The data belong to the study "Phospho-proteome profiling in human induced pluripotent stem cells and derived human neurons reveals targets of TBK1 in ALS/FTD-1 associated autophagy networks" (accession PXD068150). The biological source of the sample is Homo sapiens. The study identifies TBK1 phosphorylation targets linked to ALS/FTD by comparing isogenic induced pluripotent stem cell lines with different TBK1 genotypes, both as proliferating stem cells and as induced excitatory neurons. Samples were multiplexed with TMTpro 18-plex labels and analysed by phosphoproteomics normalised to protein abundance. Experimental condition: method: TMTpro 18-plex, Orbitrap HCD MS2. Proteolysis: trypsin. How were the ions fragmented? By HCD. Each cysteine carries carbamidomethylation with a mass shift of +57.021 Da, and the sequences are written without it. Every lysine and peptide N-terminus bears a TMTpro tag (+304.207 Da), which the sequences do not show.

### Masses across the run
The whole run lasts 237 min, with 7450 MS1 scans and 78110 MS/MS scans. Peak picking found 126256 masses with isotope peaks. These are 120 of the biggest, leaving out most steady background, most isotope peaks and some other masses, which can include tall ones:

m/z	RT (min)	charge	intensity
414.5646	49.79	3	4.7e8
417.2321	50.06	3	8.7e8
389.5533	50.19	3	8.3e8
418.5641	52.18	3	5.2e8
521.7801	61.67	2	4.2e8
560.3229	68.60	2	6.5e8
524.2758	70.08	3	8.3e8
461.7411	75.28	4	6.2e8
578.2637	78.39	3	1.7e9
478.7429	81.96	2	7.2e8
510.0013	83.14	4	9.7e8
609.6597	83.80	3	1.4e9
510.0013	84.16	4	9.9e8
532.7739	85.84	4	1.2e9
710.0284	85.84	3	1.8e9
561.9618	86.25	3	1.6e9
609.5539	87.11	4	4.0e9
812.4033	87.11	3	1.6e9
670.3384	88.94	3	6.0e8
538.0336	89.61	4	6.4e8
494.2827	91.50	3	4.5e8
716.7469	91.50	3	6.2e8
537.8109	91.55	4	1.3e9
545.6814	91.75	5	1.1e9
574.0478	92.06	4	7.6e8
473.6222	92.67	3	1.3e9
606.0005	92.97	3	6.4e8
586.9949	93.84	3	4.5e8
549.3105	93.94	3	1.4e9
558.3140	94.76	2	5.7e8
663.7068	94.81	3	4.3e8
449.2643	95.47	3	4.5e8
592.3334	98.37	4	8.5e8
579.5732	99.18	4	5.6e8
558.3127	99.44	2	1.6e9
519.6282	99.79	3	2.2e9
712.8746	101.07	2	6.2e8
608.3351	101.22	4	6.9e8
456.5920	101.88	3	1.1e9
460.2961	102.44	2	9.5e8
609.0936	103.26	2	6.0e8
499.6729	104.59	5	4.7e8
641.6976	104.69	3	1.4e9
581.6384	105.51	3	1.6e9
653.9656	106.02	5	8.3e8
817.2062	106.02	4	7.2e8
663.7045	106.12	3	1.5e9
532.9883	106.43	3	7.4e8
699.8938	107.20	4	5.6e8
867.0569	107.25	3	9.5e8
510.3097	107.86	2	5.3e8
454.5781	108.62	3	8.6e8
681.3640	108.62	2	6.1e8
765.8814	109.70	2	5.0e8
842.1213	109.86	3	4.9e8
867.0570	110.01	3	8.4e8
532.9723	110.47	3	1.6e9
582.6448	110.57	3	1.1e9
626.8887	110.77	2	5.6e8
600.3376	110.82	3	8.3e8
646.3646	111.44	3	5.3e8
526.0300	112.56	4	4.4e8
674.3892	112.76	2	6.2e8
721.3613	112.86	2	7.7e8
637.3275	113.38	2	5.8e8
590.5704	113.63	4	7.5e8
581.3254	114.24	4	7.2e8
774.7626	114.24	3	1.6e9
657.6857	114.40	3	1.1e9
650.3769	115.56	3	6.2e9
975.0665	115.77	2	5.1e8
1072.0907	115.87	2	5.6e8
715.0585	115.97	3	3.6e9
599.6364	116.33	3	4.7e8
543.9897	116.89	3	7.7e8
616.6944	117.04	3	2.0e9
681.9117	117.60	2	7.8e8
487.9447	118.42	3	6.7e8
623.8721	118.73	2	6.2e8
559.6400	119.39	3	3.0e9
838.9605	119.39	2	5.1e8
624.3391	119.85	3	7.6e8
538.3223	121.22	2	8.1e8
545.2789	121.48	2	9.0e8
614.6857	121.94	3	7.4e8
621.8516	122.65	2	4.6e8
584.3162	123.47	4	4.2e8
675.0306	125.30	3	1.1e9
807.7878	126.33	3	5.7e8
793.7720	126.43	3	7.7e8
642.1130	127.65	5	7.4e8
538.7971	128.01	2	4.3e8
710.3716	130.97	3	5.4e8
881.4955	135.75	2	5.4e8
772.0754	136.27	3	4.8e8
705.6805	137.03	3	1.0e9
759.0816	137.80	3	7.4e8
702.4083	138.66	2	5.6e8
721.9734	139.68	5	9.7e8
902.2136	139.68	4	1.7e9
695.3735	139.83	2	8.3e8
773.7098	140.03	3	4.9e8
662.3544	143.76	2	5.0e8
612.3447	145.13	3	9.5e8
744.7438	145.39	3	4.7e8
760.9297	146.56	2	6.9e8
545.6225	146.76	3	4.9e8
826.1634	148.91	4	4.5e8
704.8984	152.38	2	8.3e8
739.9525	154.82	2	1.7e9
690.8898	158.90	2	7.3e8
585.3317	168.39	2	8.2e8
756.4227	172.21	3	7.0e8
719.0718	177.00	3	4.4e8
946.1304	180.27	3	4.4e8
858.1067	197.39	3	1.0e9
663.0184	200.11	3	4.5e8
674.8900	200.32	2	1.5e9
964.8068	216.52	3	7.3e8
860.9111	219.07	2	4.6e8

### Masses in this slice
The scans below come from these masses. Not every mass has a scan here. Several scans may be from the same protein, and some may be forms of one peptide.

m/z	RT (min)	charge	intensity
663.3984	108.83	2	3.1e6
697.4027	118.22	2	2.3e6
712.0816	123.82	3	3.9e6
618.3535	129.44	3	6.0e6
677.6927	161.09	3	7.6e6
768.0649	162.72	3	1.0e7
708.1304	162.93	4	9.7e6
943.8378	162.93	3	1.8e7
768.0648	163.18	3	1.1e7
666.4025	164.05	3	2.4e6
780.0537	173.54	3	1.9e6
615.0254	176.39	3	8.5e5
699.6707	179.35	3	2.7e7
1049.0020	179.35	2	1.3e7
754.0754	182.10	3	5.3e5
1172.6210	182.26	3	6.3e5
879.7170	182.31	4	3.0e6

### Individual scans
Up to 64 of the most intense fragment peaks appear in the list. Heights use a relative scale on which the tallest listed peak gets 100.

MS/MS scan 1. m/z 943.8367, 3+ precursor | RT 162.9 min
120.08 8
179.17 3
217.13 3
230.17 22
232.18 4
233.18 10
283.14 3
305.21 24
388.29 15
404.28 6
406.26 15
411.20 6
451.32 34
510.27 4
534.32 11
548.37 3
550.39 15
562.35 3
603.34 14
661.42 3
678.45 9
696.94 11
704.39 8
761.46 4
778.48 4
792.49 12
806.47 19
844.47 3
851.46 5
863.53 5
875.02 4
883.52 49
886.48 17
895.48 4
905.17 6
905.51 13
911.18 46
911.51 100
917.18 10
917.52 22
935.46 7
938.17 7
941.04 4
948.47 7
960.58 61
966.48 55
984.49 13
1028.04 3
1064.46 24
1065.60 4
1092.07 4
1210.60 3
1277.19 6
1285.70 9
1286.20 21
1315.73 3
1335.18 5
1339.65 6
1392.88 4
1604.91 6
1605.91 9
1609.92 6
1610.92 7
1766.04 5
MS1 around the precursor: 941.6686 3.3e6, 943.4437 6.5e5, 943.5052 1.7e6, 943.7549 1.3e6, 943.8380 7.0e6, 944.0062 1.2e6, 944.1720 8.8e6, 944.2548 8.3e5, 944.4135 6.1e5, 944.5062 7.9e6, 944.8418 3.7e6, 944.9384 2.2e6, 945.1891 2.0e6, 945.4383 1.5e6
Ranking:
* TQS(+79.97)TFDPFEKPANQVK (90%)
* TQST(+79.97)FDPFEKPANQVK (10%)
Protein: Cyclin-dependent kinase 14 (CDK14, O94921)
Fragment matches for the first candidate: 120.08: imm. F; 283.14: int. PAN; 305.21: whole tag; 406.26: b1; 411.20: int. PANQ; 451.32: y1; 510.27: int. PANQV; 534.32: b2; 550.39: y2; 562.35: int. EK; 603.34: b3-98; 661.42: y3-17; 678.45: y3; 696.94: y7(2+); 704.39: b4-98; 761.46: y8(2+); 792.49: y4; 806.47: int. PFEK; 851.46: b5-98; 863.53: y5; 875.02: y10-17(2+); 883.52: y10(2+); 886.48: b10-98(2+); 911.18: parent-98(3+); 911.51: parent-98(3+) M+1; 935.46: b10(2+); 938.17: parent-17(3+); 941.04: y11(2+); 960.58: y6; 966.48: b6-98; 1064.46: b6; 1210.60: b8-98; 1339.65: b9-98; 1392.88: y7; 1766.04: y10

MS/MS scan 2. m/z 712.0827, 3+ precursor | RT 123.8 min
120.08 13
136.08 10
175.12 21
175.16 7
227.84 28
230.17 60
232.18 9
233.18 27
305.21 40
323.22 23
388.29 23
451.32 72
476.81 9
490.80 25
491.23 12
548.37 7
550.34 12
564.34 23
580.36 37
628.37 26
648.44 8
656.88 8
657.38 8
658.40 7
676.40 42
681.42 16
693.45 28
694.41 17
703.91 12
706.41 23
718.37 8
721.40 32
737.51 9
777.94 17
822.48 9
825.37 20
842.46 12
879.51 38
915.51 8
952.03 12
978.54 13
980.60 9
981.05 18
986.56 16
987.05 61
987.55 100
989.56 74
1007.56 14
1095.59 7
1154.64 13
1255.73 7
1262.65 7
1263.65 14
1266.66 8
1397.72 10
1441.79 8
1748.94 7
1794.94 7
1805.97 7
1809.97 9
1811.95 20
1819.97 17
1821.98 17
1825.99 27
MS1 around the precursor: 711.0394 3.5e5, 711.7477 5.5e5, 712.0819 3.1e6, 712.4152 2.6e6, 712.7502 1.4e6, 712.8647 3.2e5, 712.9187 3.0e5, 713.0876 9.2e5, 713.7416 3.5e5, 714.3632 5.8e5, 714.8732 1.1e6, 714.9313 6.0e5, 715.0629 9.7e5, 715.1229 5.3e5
Ranking:
* KNEFQGELEK (99%)
Protein: Golgi membrane protein 1 (GOLM1, Q8NBJ4)
Fragment matches: 120.08: imm. F; 305.21: whole tag; 451.32: y1; 490.80: b3(2+); 564.34: b4(2+); 580.36: y2; 628.37: b5(2+); 656.88: b6(2+); 657.38: b6(2+) M+1; 693.45: y3; 706.41: parent-17(3+); 721.40: b7(2+); 737.51: b1; 777.94: b8(2+); 822.48: y4; 842.46: b9(2+); 879.51: y5; 980.60: b3; 989.56: y6-18; 1007.56: y6; 1154.64: y7; 1255.73: b5; 1266.66: y8-17; 1397.72: y9; 1441.79: b7

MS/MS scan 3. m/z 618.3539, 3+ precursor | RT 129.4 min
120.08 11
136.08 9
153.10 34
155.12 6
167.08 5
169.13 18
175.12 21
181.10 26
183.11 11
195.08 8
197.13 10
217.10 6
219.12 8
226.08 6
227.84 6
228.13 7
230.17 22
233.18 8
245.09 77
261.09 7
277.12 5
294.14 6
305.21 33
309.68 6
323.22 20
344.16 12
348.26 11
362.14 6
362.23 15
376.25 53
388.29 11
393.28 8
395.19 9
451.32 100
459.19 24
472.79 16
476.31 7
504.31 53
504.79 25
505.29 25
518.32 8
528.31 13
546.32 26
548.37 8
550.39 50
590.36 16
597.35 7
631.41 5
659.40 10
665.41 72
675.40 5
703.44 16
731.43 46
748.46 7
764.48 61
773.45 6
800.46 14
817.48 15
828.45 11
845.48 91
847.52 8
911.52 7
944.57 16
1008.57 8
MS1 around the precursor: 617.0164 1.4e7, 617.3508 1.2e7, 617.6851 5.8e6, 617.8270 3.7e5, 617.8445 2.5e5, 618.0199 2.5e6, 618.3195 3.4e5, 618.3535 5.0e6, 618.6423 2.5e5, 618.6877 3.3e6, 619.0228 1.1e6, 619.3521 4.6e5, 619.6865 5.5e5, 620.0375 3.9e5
Ranking:
* AQNLNPM(+15.99)VDVK (99%)
Protein: SUMO-activating enzyme subunit 1 (SAE1, Q9UBE0)
Fragment matches: 217.10: int. PM(+15.99)-28; 228.13: int. NL; 245.09: int. PM(+15.99); 305.21: whole tag; 344.16: int. PM(+15.99)V; 348.26: a1; 362.14: int. M(+15.99)VD; 376.25: b1; 451.32: y1; 459.19: int. PM(+15.99)VD; 472.79: y6-64(2+); 476.31: a2; 504.31: b2; 504.79: y6(2+); 505.29: y6(2+) M+1; 550.39: y2; 590.36: a3; 665.41: y3; 703.44: a4; 731.43: b4; 764.48: y4; 817.48: a5; 828.45: b5-17; 845.48: b5; 911.52: y5; 944.57: y6-64; 1008.57: y6

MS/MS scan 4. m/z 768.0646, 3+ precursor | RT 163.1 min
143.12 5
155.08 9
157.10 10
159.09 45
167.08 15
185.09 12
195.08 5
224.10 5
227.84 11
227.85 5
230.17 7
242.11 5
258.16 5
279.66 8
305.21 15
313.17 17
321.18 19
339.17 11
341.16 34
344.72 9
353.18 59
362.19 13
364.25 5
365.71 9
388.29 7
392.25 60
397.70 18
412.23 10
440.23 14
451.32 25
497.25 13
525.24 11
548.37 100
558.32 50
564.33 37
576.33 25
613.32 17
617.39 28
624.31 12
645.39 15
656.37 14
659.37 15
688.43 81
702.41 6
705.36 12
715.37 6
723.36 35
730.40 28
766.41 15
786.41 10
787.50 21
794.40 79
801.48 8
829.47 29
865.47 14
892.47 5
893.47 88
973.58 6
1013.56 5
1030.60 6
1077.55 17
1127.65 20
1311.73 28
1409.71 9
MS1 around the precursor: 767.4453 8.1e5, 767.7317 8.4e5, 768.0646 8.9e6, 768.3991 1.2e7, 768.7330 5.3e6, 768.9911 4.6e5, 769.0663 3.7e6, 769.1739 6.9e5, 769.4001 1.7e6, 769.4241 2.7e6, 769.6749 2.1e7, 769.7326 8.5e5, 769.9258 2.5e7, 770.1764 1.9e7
Ranking:
* SPSM(+15.99)AVPSPGWVAS(+79.97)PK (99%)
Protein: B-cell CLL/lymphoma 9-like protein (BCL9L, Q86UU0)
Fragment matches: 155.08: int. PG; 157.10: int. PS-28; 159.09: imm. W; 167.08: int. PS-18; 185.09: int. PS; 224.10: int. SPG-18; 242.11: int. SPG; 305.21: whole tag; 339.17: int. PSPG; 341.16: int. PGW; 344.72: y4-98(2+); 364.25: a1; 392.25: b1; 440.23: int. PGWV; 451.32: y1; 525.24: int. PSPGW; 548.37: y2; 558.32: b3-18; 564.33: y8-98(2+); 576.33: b3; 613.32: y8(2+); 617.39: y3-98; 624.31: int. PSPGWV; 656.37: y10-98(2+); 659.37: b4-64; 688.43: y4-98; 705.36: y10(2+); 715.37: y3; 723.36: b4; 730.40: b5-64; 766.41: a5; 786.41: y4; 787.50: y5-98; 794.40: b5; 829.47: b6-64; 865.47: a6; 893.47: b6; 973.58: y6-98; 1013.56: b8-64; 1030.60: y7-98; 1077.55: b8; 1127.65: y8-98; 1311.73: y10-98; 1409.71: y10

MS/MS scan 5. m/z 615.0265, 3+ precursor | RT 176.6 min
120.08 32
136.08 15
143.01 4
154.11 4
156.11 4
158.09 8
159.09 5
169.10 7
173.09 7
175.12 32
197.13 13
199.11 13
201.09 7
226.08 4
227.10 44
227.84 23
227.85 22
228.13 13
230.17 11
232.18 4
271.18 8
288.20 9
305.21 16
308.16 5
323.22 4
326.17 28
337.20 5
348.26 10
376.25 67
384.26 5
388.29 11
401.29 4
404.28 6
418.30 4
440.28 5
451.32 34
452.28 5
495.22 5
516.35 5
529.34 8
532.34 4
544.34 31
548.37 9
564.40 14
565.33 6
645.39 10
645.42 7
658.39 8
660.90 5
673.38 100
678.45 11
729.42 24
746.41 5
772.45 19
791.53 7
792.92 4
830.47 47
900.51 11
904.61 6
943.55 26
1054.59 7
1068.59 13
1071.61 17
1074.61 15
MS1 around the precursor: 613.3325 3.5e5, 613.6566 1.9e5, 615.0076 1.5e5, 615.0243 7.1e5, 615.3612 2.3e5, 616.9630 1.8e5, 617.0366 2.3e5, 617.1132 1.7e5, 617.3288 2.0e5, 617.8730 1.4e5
Ranking:
* APAEVQITAEQLLR (99%)
Protein: Crooked neck-like protein 1 (CRNKL1, Q9BZJ0)
Fragment matches: 158.09: y1-17; 169.10: int. PA; 173.09: int. TA; 175.12: y1; 201.09: int. AE; 228.13: int. VQ; 271.18: y2-17; 288.20: y2; 305.21: whole tag; 348.26: a1; 376.25: b1; 384.26: y3-17; 401.29: y3; 516.35: a3; 529.34: y4; 544.34: b3; 645.39: a4; 658.39: y5; 673.38: b4; 729.42: y6; 772.45: b5; 830.47: y7; 900.51: b6; 943.55: y8; 1054.59: y9-17; 1071.61: y9

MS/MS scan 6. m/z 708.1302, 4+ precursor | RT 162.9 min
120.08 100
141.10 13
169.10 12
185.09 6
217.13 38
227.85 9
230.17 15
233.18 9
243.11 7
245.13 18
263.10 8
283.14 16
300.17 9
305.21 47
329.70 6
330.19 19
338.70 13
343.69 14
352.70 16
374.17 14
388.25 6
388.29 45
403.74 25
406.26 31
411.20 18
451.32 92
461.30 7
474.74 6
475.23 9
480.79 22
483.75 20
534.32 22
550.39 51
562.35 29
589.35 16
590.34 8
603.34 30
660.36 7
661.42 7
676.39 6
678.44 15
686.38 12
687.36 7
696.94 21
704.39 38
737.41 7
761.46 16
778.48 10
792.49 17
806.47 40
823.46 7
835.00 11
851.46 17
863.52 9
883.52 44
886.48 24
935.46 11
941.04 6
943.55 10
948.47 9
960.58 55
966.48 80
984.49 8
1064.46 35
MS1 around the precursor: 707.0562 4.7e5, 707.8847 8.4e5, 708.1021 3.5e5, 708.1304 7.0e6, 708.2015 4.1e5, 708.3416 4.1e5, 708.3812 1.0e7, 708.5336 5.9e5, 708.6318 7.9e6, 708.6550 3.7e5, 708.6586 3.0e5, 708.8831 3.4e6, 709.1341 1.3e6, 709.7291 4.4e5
The same neutral mass as scan 1, in a different charge state and at about the same time. Recurring here: that scan's y3, y4, y5, y6, y7(2+), y8(2+), y10(2+) and y11(2+).
Ranking:
* TQS(+79.97)TFDPFEKPANQVK (90%)
* TQST(+79.97)FDPFEKPANQVK (5%)
Protein: Cyclin-dependent kinase 14 (CDK14, O94921)
Fragment matches for the first candidate: 120.08: imm. F; 141.10: int. PA-28; 169.10: int. PA; 217.13: int. PF-28; 243.11: int. NQ; 245.13: int. PF; 263.10: int. FD; 283.14: int. PAN; 305.21: whole tag; 374.17: int. PFE; 406.26: b1; 411.20: int. PANQ; 451.32: y1; 480.79: y6(2+); 534.32: b2; 550.39: y2; 562.35: int. EK; 589.35: y10(3+); 603.34: b3-98; 661.42: y3-17; 678.44: y3; 696.94: y7(2+); 704.39: b4-98; 761.46: y8(2+); 792.49: y4; 806.47: int. PFEK; 835.00: y9(2+); 851.46: b5-98; 863.52: y5; 883.52: y10(2+); 886.48: b10-98(2+); 935.46: b10(2+); 941.04: y11(2+); 943.55: y6-17; 960.58: y6; 966.48: b6-98; 1064.46: b6

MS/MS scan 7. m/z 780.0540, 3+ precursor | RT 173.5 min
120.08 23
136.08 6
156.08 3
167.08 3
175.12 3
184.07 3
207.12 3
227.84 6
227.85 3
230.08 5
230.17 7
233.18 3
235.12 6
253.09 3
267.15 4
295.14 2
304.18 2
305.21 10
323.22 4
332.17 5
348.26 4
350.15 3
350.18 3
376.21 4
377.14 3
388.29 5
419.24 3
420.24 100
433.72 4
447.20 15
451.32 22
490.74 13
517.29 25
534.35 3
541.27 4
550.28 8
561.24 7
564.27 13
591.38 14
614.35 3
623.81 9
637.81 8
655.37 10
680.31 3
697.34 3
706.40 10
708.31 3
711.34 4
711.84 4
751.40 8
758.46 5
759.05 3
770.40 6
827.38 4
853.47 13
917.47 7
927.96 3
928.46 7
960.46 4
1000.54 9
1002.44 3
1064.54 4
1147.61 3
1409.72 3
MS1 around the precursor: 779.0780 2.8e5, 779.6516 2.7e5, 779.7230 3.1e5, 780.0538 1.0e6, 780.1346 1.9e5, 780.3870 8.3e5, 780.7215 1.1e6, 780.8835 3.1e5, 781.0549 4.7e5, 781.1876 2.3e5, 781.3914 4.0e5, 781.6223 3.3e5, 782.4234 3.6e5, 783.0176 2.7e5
Ranking:
* DPPHN(+0.98)NFFFFDGM(+15.99)K (85%)
* DPPHNN(+0.98)FFFFDGM(+15.99)K (10%)
Protein: SUMO-activating enzyme subunit 1 (SAE1, Q9UBE0)
Fragment matches for the first candidate: 120.08: imm. F; 207.12: int. PH-28; 230.08: int. N(+0.98)N; 235.12: int. PH; 253.09: int. HN(+0.98); 267.15: int. FF-28; 295.14: int. FF; 305.21: whole tag; 332.17: int. PPH; 350.15: int. PHN(+0.98); 376.21: b4(2+); 377.14: int. N(+0.98)NF; 420.24: b1; 433.72: b5(2+); 447.20: int. PPHN(+0.98); 451.32: y1; 490.74: b6(2+); 517.29: b2; 534.35: y2-64; 561.24: int. PPHN(+0.98)N; 564.27: b7(2+); 591.38: y3-64; 614.35: b3; 637.81: b8(2+); 655.37: y3; 706.40: y4-64; 708.31: int. PPHN(+0.98)NF; 711.34: b9(2+); 711.84: b9(2+) M+1; 751.40: b4; 770.40: y4; 853.47: y5-64; 917.47: y5; 1000.54: y6-64; 1064.54: y6; 1147.61: y7-64

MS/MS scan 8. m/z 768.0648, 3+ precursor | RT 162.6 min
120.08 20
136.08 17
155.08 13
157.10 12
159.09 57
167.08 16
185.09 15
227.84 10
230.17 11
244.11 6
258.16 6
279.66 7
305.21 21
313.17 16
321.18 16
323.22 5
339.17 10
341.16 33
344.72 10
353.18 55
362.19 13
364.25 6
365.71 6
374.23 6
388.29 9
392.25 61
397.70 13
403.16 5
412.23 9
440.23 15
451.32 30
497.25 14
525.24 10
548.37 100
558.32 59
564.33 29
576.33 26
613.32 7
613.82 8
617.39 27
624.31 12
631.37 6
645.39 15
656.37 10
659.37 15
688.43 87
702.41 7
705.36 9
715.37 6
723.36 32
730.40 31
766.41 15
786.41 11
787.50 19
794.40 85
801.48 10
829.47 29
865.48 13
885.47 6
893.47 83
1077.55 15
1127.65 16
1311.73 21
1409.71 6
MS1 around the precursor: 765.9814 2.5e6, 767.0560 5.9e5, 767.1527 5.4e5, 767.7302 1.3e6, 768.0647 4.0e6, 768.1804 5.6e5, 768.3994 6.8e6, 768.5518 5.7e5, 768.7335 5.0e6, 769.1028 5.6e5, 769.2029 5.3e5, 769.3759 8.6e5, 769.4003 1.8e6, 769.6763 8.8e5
The same precursor as scan 4. The peaks in common include scan 4's b8, y1, y2, y3, y4, y8(2+), y10 and y10(2+).
Ranking:
* SPSM(+15.99)AVPSPGWVAS(+79.97)PK (99%)
Protein: B-cell CLL/lymphoma 9-like protein (BCL9L, Q86UU0)
Fragment matches: 155.08: int. PG; 157.10: int. PS-28; 159.09: imm. W; 167.08: int. PS-18; 185.09: int. PS; 244.11: int. GW; 305.21: whole tag; 339.17: int. PSPG; 341.16: int. PGW; 344.72: y4-98(2+); 364.25: a1; 392.25: b1; 403.16: int. PSM(+15.99)A; 440.23: int. PGWV; 451.32: y1; 525.24: int. PSPGW; 548.37: y2; 558.32: b3-18; 564.33: y8-98(2+); 576.33: b3; 613.32: y8(2+); 613.82: y8(2+) M+1; 617.39: y3-98; 624.31: int. PSPGWV; 656.37: y10-98(2+); 659.37: b4-64; 688.43: y4-98; 705.36: y10(2+); 715.37: y3; 723.36: b4; 730.40: b5-64; 766.41: a5; 786.41: y4; 787.50: y5-98; 794.40: b5; 829.47: b6-64; 865.48: a6; 885.47: y5; 893.47: b6; 1077.55: b8; 1127.65: y8-98; 1311.73: y10-98; 1409.71: y10

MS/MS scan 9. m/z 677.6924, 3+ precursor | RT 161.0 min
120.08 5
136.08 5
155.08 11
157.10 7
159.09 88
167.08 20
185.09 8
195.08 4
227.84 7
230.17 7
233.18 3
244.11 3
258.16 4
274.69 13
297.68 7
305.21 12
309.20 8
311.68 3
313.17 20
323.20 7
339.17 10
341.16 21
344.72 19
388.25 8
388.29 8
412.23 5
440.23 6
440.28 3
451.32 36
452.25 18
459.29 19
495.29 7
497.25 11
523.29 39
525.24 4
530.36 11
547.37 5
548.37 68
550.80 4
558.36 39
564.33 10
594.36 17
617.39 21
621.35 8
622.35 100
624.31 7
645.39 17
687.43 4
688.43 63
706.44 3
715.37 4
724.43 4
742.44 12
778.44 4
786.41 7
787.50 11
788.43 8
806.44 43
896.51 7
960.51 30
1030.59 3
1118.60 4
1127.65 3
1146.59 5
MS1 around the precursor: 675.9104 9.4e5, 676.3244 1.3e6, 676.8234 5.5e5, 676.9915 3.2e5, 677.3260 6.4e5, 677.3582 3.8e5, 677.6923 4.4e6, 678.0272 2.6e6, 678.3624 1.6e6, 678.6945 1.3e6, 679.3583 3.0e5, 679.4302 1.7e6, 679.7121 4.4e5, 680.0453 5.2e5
Compared with scan 4, this peptide measures about 271.12 Da lighter. The peaks in common include that scan's y1, y2, y3 and y4. Shifted by that mass: scan 4's b4 to 452.25 (b1 here), b5 to 523.29 (b2 here), b6 to 622.35 (b3 here), b8 to 806.44 (b5 here).
Ranking:
* M(+15.99)AVPSPGWVAS(+79.97)PK (99%)
Protein: B-cell CLL/lymphoma 9-like protein (BCL9L, Q86UU0)
Fragment matches: 155.08: int. PG; 157.10: int. PS-28; 159.09: imm. W; 167.08: int. PS-18; 185.09: int. PS; 244.11: int. GW; 274.69: y2(2+); 305.21: whole tag; 309.20: y3-98(2+); 339.17: int. PSPG; 341.16: int. PGW; 344.72: y4-98(2+); 440.23: int. PGWV; 451.32: y1; 452.25: b1; 459.29: b2-64; 495.29: a2; 523.29: b2; 525.24: int. PSPGW; 530.36: y2-18; 548.37: y2; 558.36: b3-64; 564.33: y8-98(2+); 594.36: a3; 617.39: y3-98; 622.35: b3; 624.31: int. PSPGWV; 688.43: y4-98; 715.37: y3; 742.44: b5-64; 778.44: a5; 786.41: y4; 787.50: y5-98; 788.43: b5-18; 806.44: b5; 896.51: b7-64; 960.51: b7; 1030.59: y7-98; 1118.60: a8; 1127.65: y8-98; 1146.59: b8

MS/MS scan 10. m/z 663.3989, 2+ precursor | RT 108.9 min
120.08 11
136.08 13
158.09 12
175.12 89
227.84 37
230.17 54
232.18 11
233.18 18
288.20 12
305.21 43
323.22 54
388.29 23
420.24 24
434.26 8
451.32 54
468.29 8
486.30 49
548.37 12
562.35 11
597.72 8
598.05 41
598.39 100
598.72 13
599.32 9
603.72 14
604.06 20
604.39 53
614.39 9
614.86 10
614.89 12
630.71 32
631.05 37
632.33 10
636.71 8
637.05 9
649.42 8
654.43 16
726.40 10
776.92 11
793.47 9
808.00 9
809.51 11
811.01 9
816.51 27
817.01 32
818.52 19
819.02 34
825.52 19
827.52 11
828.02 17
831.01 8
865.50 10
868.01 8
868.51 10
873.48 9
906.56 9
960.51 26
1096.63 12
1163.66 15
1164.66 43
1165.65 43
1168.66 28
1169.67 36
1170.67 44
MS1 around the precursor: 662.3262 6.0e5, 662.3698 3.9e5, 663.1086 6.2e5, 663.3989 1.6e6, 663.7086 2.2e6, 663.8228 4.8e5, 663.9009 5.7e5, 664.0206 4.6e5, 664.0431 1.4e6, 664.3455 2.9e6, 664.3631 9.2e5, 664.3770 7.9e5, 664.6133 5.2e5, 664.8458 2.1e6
Ranking:
* DLSGPTK (55%)
* DSLGPTK (30%)
Protein: Zinc finger protein 592 (ZNF592, Q92610), if the peptide is right
Fragment matches for the first candidate: 305.21: whole tag; 420.24: b1; 451.32: y1; 649.42: y3; 793.47: y5; 906.56: y6

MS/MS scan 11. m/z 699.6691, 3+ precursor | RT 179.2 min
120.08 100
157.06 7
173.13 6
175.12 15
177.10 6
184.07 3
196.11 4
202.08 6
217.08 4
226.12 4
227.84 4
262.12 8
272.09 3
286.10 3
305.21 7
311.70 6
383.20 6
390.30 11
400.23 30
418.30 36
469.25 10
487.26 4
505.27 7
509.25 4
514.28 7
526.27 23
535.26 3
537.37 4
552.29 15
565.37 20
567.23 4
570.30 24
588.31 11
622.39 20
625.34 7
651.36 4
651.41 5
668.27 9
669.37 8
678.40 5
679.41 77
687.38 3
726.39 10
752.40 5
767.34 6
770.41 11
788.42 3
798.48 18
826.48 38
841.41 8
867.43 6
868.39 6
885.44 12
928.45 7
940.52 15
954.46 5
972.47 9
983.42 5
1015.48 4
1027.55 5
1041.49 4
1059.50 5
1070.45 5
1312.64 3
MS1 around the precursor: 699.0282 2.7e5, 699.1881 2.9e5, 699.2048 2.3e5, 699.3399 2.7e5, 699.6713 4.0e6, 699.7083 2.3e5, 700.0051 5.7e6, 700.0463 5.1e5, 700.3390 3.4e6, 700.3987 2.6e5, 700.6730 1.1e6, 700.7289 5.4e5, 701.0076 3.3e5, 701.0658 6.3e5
Ranking:
* LFGGFNSSDTVTS(+79.97)PQR (95%)
Protein: Proto-oncogene tyrosine-protein kinase Src (SRC, P12931)
Fragment matches: 120.08: imm. F; 175.12: y1; 184.07: int. NS-18; 202.08: int. NS; 217.08: int. DT; 226.12: int. PQ; 262.12: int. FN; 305.21: whole tag; 383.20: y3-17; 390.30: a1; 400.23: y3; 418.30: b1; 469.25: y4-98; 537.37: a2; 565.37: b2; 567.23: y4; 570.30: y5-98; 622.39: b3; 651.41: a4; 668.27: y5; 669.37: y6-98; 679.41: b4; 767.34: y6; 770.41: y7-98; 798.48: a5; 826.48: b5; 868.39: y7; 885.44: y8-98; 940.52: b6; 972.47: y9-98; 983.42: y8; 1027.55: b7; 1059.50: y10-98; 1070.45: y9; 1312.64: b10-18

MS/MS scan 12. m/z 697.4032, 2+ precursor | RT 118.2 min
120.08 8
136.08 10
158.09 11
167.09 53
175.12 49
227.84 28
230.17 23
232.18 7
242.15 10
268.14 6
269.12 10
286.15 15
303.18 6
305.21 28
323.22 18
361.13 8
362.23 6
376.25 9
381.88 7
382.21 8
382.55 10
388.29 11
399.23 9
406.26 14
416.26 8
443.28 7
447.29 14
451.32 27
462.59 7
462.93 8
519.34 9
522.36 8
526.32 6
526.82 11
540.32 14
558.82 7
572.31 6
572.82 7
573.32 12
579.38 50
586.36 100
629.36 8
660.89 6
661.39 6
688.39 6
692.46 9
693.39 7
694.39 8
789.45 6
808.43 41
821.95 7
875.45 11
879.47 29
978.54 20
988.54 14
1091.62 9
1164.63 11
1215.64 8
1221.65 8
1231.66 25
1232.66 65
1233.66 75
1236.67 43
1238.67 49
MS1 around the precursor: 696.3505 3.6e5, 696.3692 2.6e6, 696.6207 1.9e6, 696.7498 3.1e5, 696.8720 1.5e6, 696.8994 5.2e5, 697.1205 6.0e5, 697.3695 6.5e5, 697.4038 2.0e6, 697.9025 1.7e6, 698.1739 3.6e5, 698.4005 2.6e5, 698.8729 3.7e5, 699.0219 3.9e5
Ranking:
* TISSDAVLQR (99%)
Protein: LLGL scribble cell polarity complex component 2 (LLGL2, Q6P1M3)
Fragment matches: 158.09: y1-17; 175.12: y1; 286.15: y2-17; 303.18: y2; 305.21: whole tag; 361.13: int. SSDA; 399.23: y3-17; 406.26: b1; 416.26: y3; 519.34: b2; 586.36: y5; 688.39: parent-18(2+); 808.43: b5; 875.45: y8; 879.47: b6; 978.54: b7; 988.54: y9; 1091.62: b8

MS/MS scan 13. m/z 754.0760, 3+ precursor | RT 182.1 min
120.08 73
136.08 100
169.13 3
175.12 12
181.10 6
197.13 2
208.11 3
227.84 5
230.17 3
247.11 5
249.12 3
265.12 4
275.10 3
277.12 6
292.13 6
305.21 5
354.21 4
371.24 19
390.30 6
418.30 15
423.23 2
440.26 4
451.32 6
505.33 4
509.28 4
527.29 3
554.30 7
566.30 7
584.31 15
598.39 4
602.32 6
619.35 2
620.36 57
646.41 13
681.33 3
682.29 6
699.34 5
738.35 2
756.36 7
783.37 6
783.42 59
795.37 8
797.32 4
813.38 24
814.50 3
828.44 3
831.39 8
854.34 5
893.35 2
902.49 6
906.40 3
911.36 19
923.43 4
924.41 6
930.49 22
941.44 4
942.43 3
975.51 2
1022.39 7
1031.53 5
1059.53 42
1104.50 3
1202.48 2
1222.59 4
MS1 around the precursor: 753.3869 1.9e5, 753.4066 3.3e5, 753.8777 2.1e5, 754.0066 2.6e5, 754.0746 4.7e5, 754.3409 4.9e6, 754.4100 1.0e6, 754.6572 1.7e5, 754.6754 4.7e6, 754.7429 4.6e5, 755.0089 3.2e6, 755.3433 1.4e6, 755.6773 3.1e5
Ranking:
* LLDPANTQQFDDFK (99%)
Protein: GATOR2 complex protein WDR59 (WDR59, Q6PJI9)
Fragment matches: 120.08: imm. F; 305.21: whole tag; 390.30: a1; 418.30: b1; 451.32: y1; 598.39: y2; 646.41: b3; 814.50: b5; 828.44: y4; 975.51: y5

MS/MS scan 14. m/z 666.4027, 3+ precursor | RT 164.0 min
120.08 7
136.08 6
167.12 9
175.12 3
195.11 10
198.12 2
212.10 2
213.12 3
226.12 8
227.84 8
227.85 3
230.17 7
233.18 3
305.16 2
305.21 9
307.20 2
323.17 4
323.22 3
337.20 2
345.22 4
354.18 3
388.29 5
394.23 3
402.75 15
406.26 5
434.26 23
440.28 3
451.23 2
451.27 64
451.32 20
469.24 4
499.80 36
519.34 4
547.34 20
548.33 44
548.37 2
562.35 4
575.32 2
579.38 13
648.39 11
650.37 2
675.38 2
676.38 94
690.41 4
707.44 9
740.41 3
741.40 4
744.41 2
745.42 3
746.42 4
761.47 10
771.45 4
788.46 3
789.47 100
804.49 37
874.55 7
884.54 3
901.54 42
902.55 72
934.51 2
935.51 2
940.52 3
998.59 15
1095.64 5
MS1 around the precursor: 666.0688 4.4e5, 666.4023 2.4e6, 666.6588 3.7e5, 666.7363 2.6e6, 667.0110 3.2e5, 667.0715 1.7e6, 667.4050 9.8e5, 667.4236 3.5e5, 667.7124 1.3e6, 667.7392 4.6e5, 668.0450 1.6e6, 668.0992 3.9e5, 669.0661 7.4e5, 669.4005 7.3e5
Ranking:
* ELELLPPPPQQK (99%)
Protein: Crooked neck-like protein 1 (CRNKL1, Q9BZJ0)
Fragment matches: 167.12: int. PP-28; 195.11: int. PP; 198.12: int. PQ-28; 226.12: int. PQ; 305.21: whole tag; 323.17: int. PPQ; 354.18: int. PQQ; 394.23: y4-17(2+); 402.75: y4(2+); 406.26: a1; 434.26: b1; 451.23: int. PPQQ; 451.27: y5(2+); 451.32: y1; 499.80: y6(2+); 519.34: a2; 547.34: b2; 548.33: y7(2+); 562.35: y2-17; 579.38: y2; 648.39: a3; 676.38: b3; 690.41: y3-17; 707.44: y3; 761.47: a4; 771.45: b4-18; 789.47: b4; 804.49: y4; 874.55: a5; 884.54: b5-18; 901.54: y5; 902.55: b5; 998.59: y6; 1095.64: y7

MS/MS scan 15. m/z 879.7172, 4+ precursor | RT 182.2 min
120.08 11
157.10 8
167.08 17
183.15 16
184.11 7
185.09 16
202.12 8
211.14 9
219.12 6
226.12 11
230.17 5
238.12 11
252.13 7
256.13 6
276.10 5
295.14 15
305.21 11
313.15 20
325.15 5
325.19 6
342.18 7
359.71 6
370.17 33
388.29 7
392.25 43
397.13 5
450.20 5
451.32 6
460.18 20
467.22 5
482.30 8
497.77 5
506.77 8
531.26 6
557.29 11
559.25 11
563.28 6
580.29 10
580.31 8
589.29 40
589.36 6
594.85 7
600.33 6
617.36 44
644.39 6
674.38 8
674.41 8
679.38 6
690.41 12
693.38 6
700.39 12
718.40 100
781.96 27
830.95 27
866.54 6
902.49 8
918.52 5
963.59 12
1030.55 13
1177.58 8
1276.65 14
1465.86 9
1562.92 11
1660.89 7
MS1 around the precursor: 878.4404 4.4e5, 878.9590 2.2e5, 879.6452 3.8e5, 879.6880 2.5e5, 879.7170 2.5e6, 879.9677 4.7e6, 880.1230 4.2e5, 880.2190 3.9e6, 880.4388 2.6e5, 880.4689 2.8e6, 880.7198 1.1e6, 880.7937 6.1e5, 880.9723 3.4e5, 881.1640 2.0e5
Ranking:
* SPQTPSQM(+15.99)VPLPSANPPGPLKS(+79.97)PQVLGS (90%)
Protein: B-cell CLL/lymphoma 9-like protein (BCL9L, Q86UU0)
Fragment matches: 157.10: int. PS-28; 167.08: int. PS-18; 183.15: int. PL-28; 185.09: int. PS; 211.14: int. PL; 226.12: int. PQ; 238.12: int. PSA-18; 252.13: int. PPG; 256.13: int. PSA; 276.10: int. QM(+15.99); 295.14: int. PSQ-18; 305.21: whole tag; 313.15: int. PSQ; 325.19: int. PQV; 370.17: int. PSAN; 392.25: b1; 460.18: int. PSQM(+15.99); 467.22: int. PSANP; 559.25: int. PSQM(+15.99)V; 580.31: int. PLPSAN; 589.36: a3; 600.33: y6; 617.36: b3; 690.41: a4; 700.39: b4-18; 718.40: b4; 781.96: y13-98(2+); 830.95: y13(2+); 902.49: b6; 1030.55: b7; 1177.58: b8; 1276.65: b9; 1465.86: y12-98; 1562.92: y13-98; 1660.89: y13

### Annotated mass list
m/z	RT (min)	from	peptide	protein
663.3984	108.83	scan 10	DLSGPTK (uncertain)	ZNF592, if the peptide is right
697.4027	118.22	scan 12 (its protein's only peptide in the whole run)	TISSDAVLQR	LLGL2 (rests on one peptide)
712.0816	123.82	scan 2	KNEFQGELEK	GOLM1
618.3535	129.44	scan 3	AQNLNPM(+15.99)VDVK	SAE1
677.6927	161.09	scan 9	M(+15.99)AVPSPGWVAS(+79.97)PK	BCL9L
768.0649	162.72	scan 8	SPSM(+15.99)AVPSPGWVAS(+79.97)PK	BCL9L
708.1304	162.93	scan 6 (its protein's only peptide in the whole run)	TQS(+79.97)TFDPFEKPANQVK (site uncertain)	CDK14 (rests on one peptide)
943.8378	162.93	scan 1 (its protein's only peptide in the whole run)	TQS(+79.97)TFDPFEKPANQVK (site uncertain)	CDK14 (rests on one peptide)
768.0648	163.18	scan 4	SPSM(+15.99)AVPSPGWVAS(+79.97)PK	BCL9L
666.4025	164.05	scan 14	ELELLPPPPQQK	CRNKL1
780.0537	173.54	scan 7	DPPHN(+0.98)NFFFFDGM(+15.99)K (site uncertain)	SAE1
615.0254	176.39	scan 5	APAEVQITAEQLLR	CRNKL1
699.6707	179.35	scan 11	LFGGFNSSDTVTS(+79.97)PQR	SRC
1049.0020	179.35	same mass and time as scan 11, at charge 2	LFGGFNSSDTVTS(+79.97)PQR	SRC
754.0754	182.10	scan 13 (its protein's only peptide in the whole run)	LLDPANTQQFDDFK	WDR59 (rests on one peptide)
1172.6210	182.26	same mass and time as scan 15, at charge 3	SPQTPSQM(+15.99)VPLPSANPPGPLKS(+79.97)PQVLGS	BCL9L
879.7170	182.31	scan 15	SPQTPSQM(+15.99)VPLPSANPPGPLKS(+79.97)PQVLGS	BCL9L

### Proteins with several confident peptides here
- Scans 3 and 7: 2 peptides of SUMO-activating enzyme subunit 1 (SAE1, Q9UBE0). These scans cover residues 99-109 and 322-335 of its 346 residues.
- Scans 4, 8, 9 and 15: 3 peptides of B-cell CLL/lymphoma 9-like protein (BCL9L, Q86UU0). These scans cover residues 954-981 and 997-1012 of its 1499 residues.
- Scans 5 and 14: 2 peptides of Crooked neck-like protein 1 (CRNKL1, Q9BZJ0). These scans cover residues 183-196 and 202-213 of its 848 residues.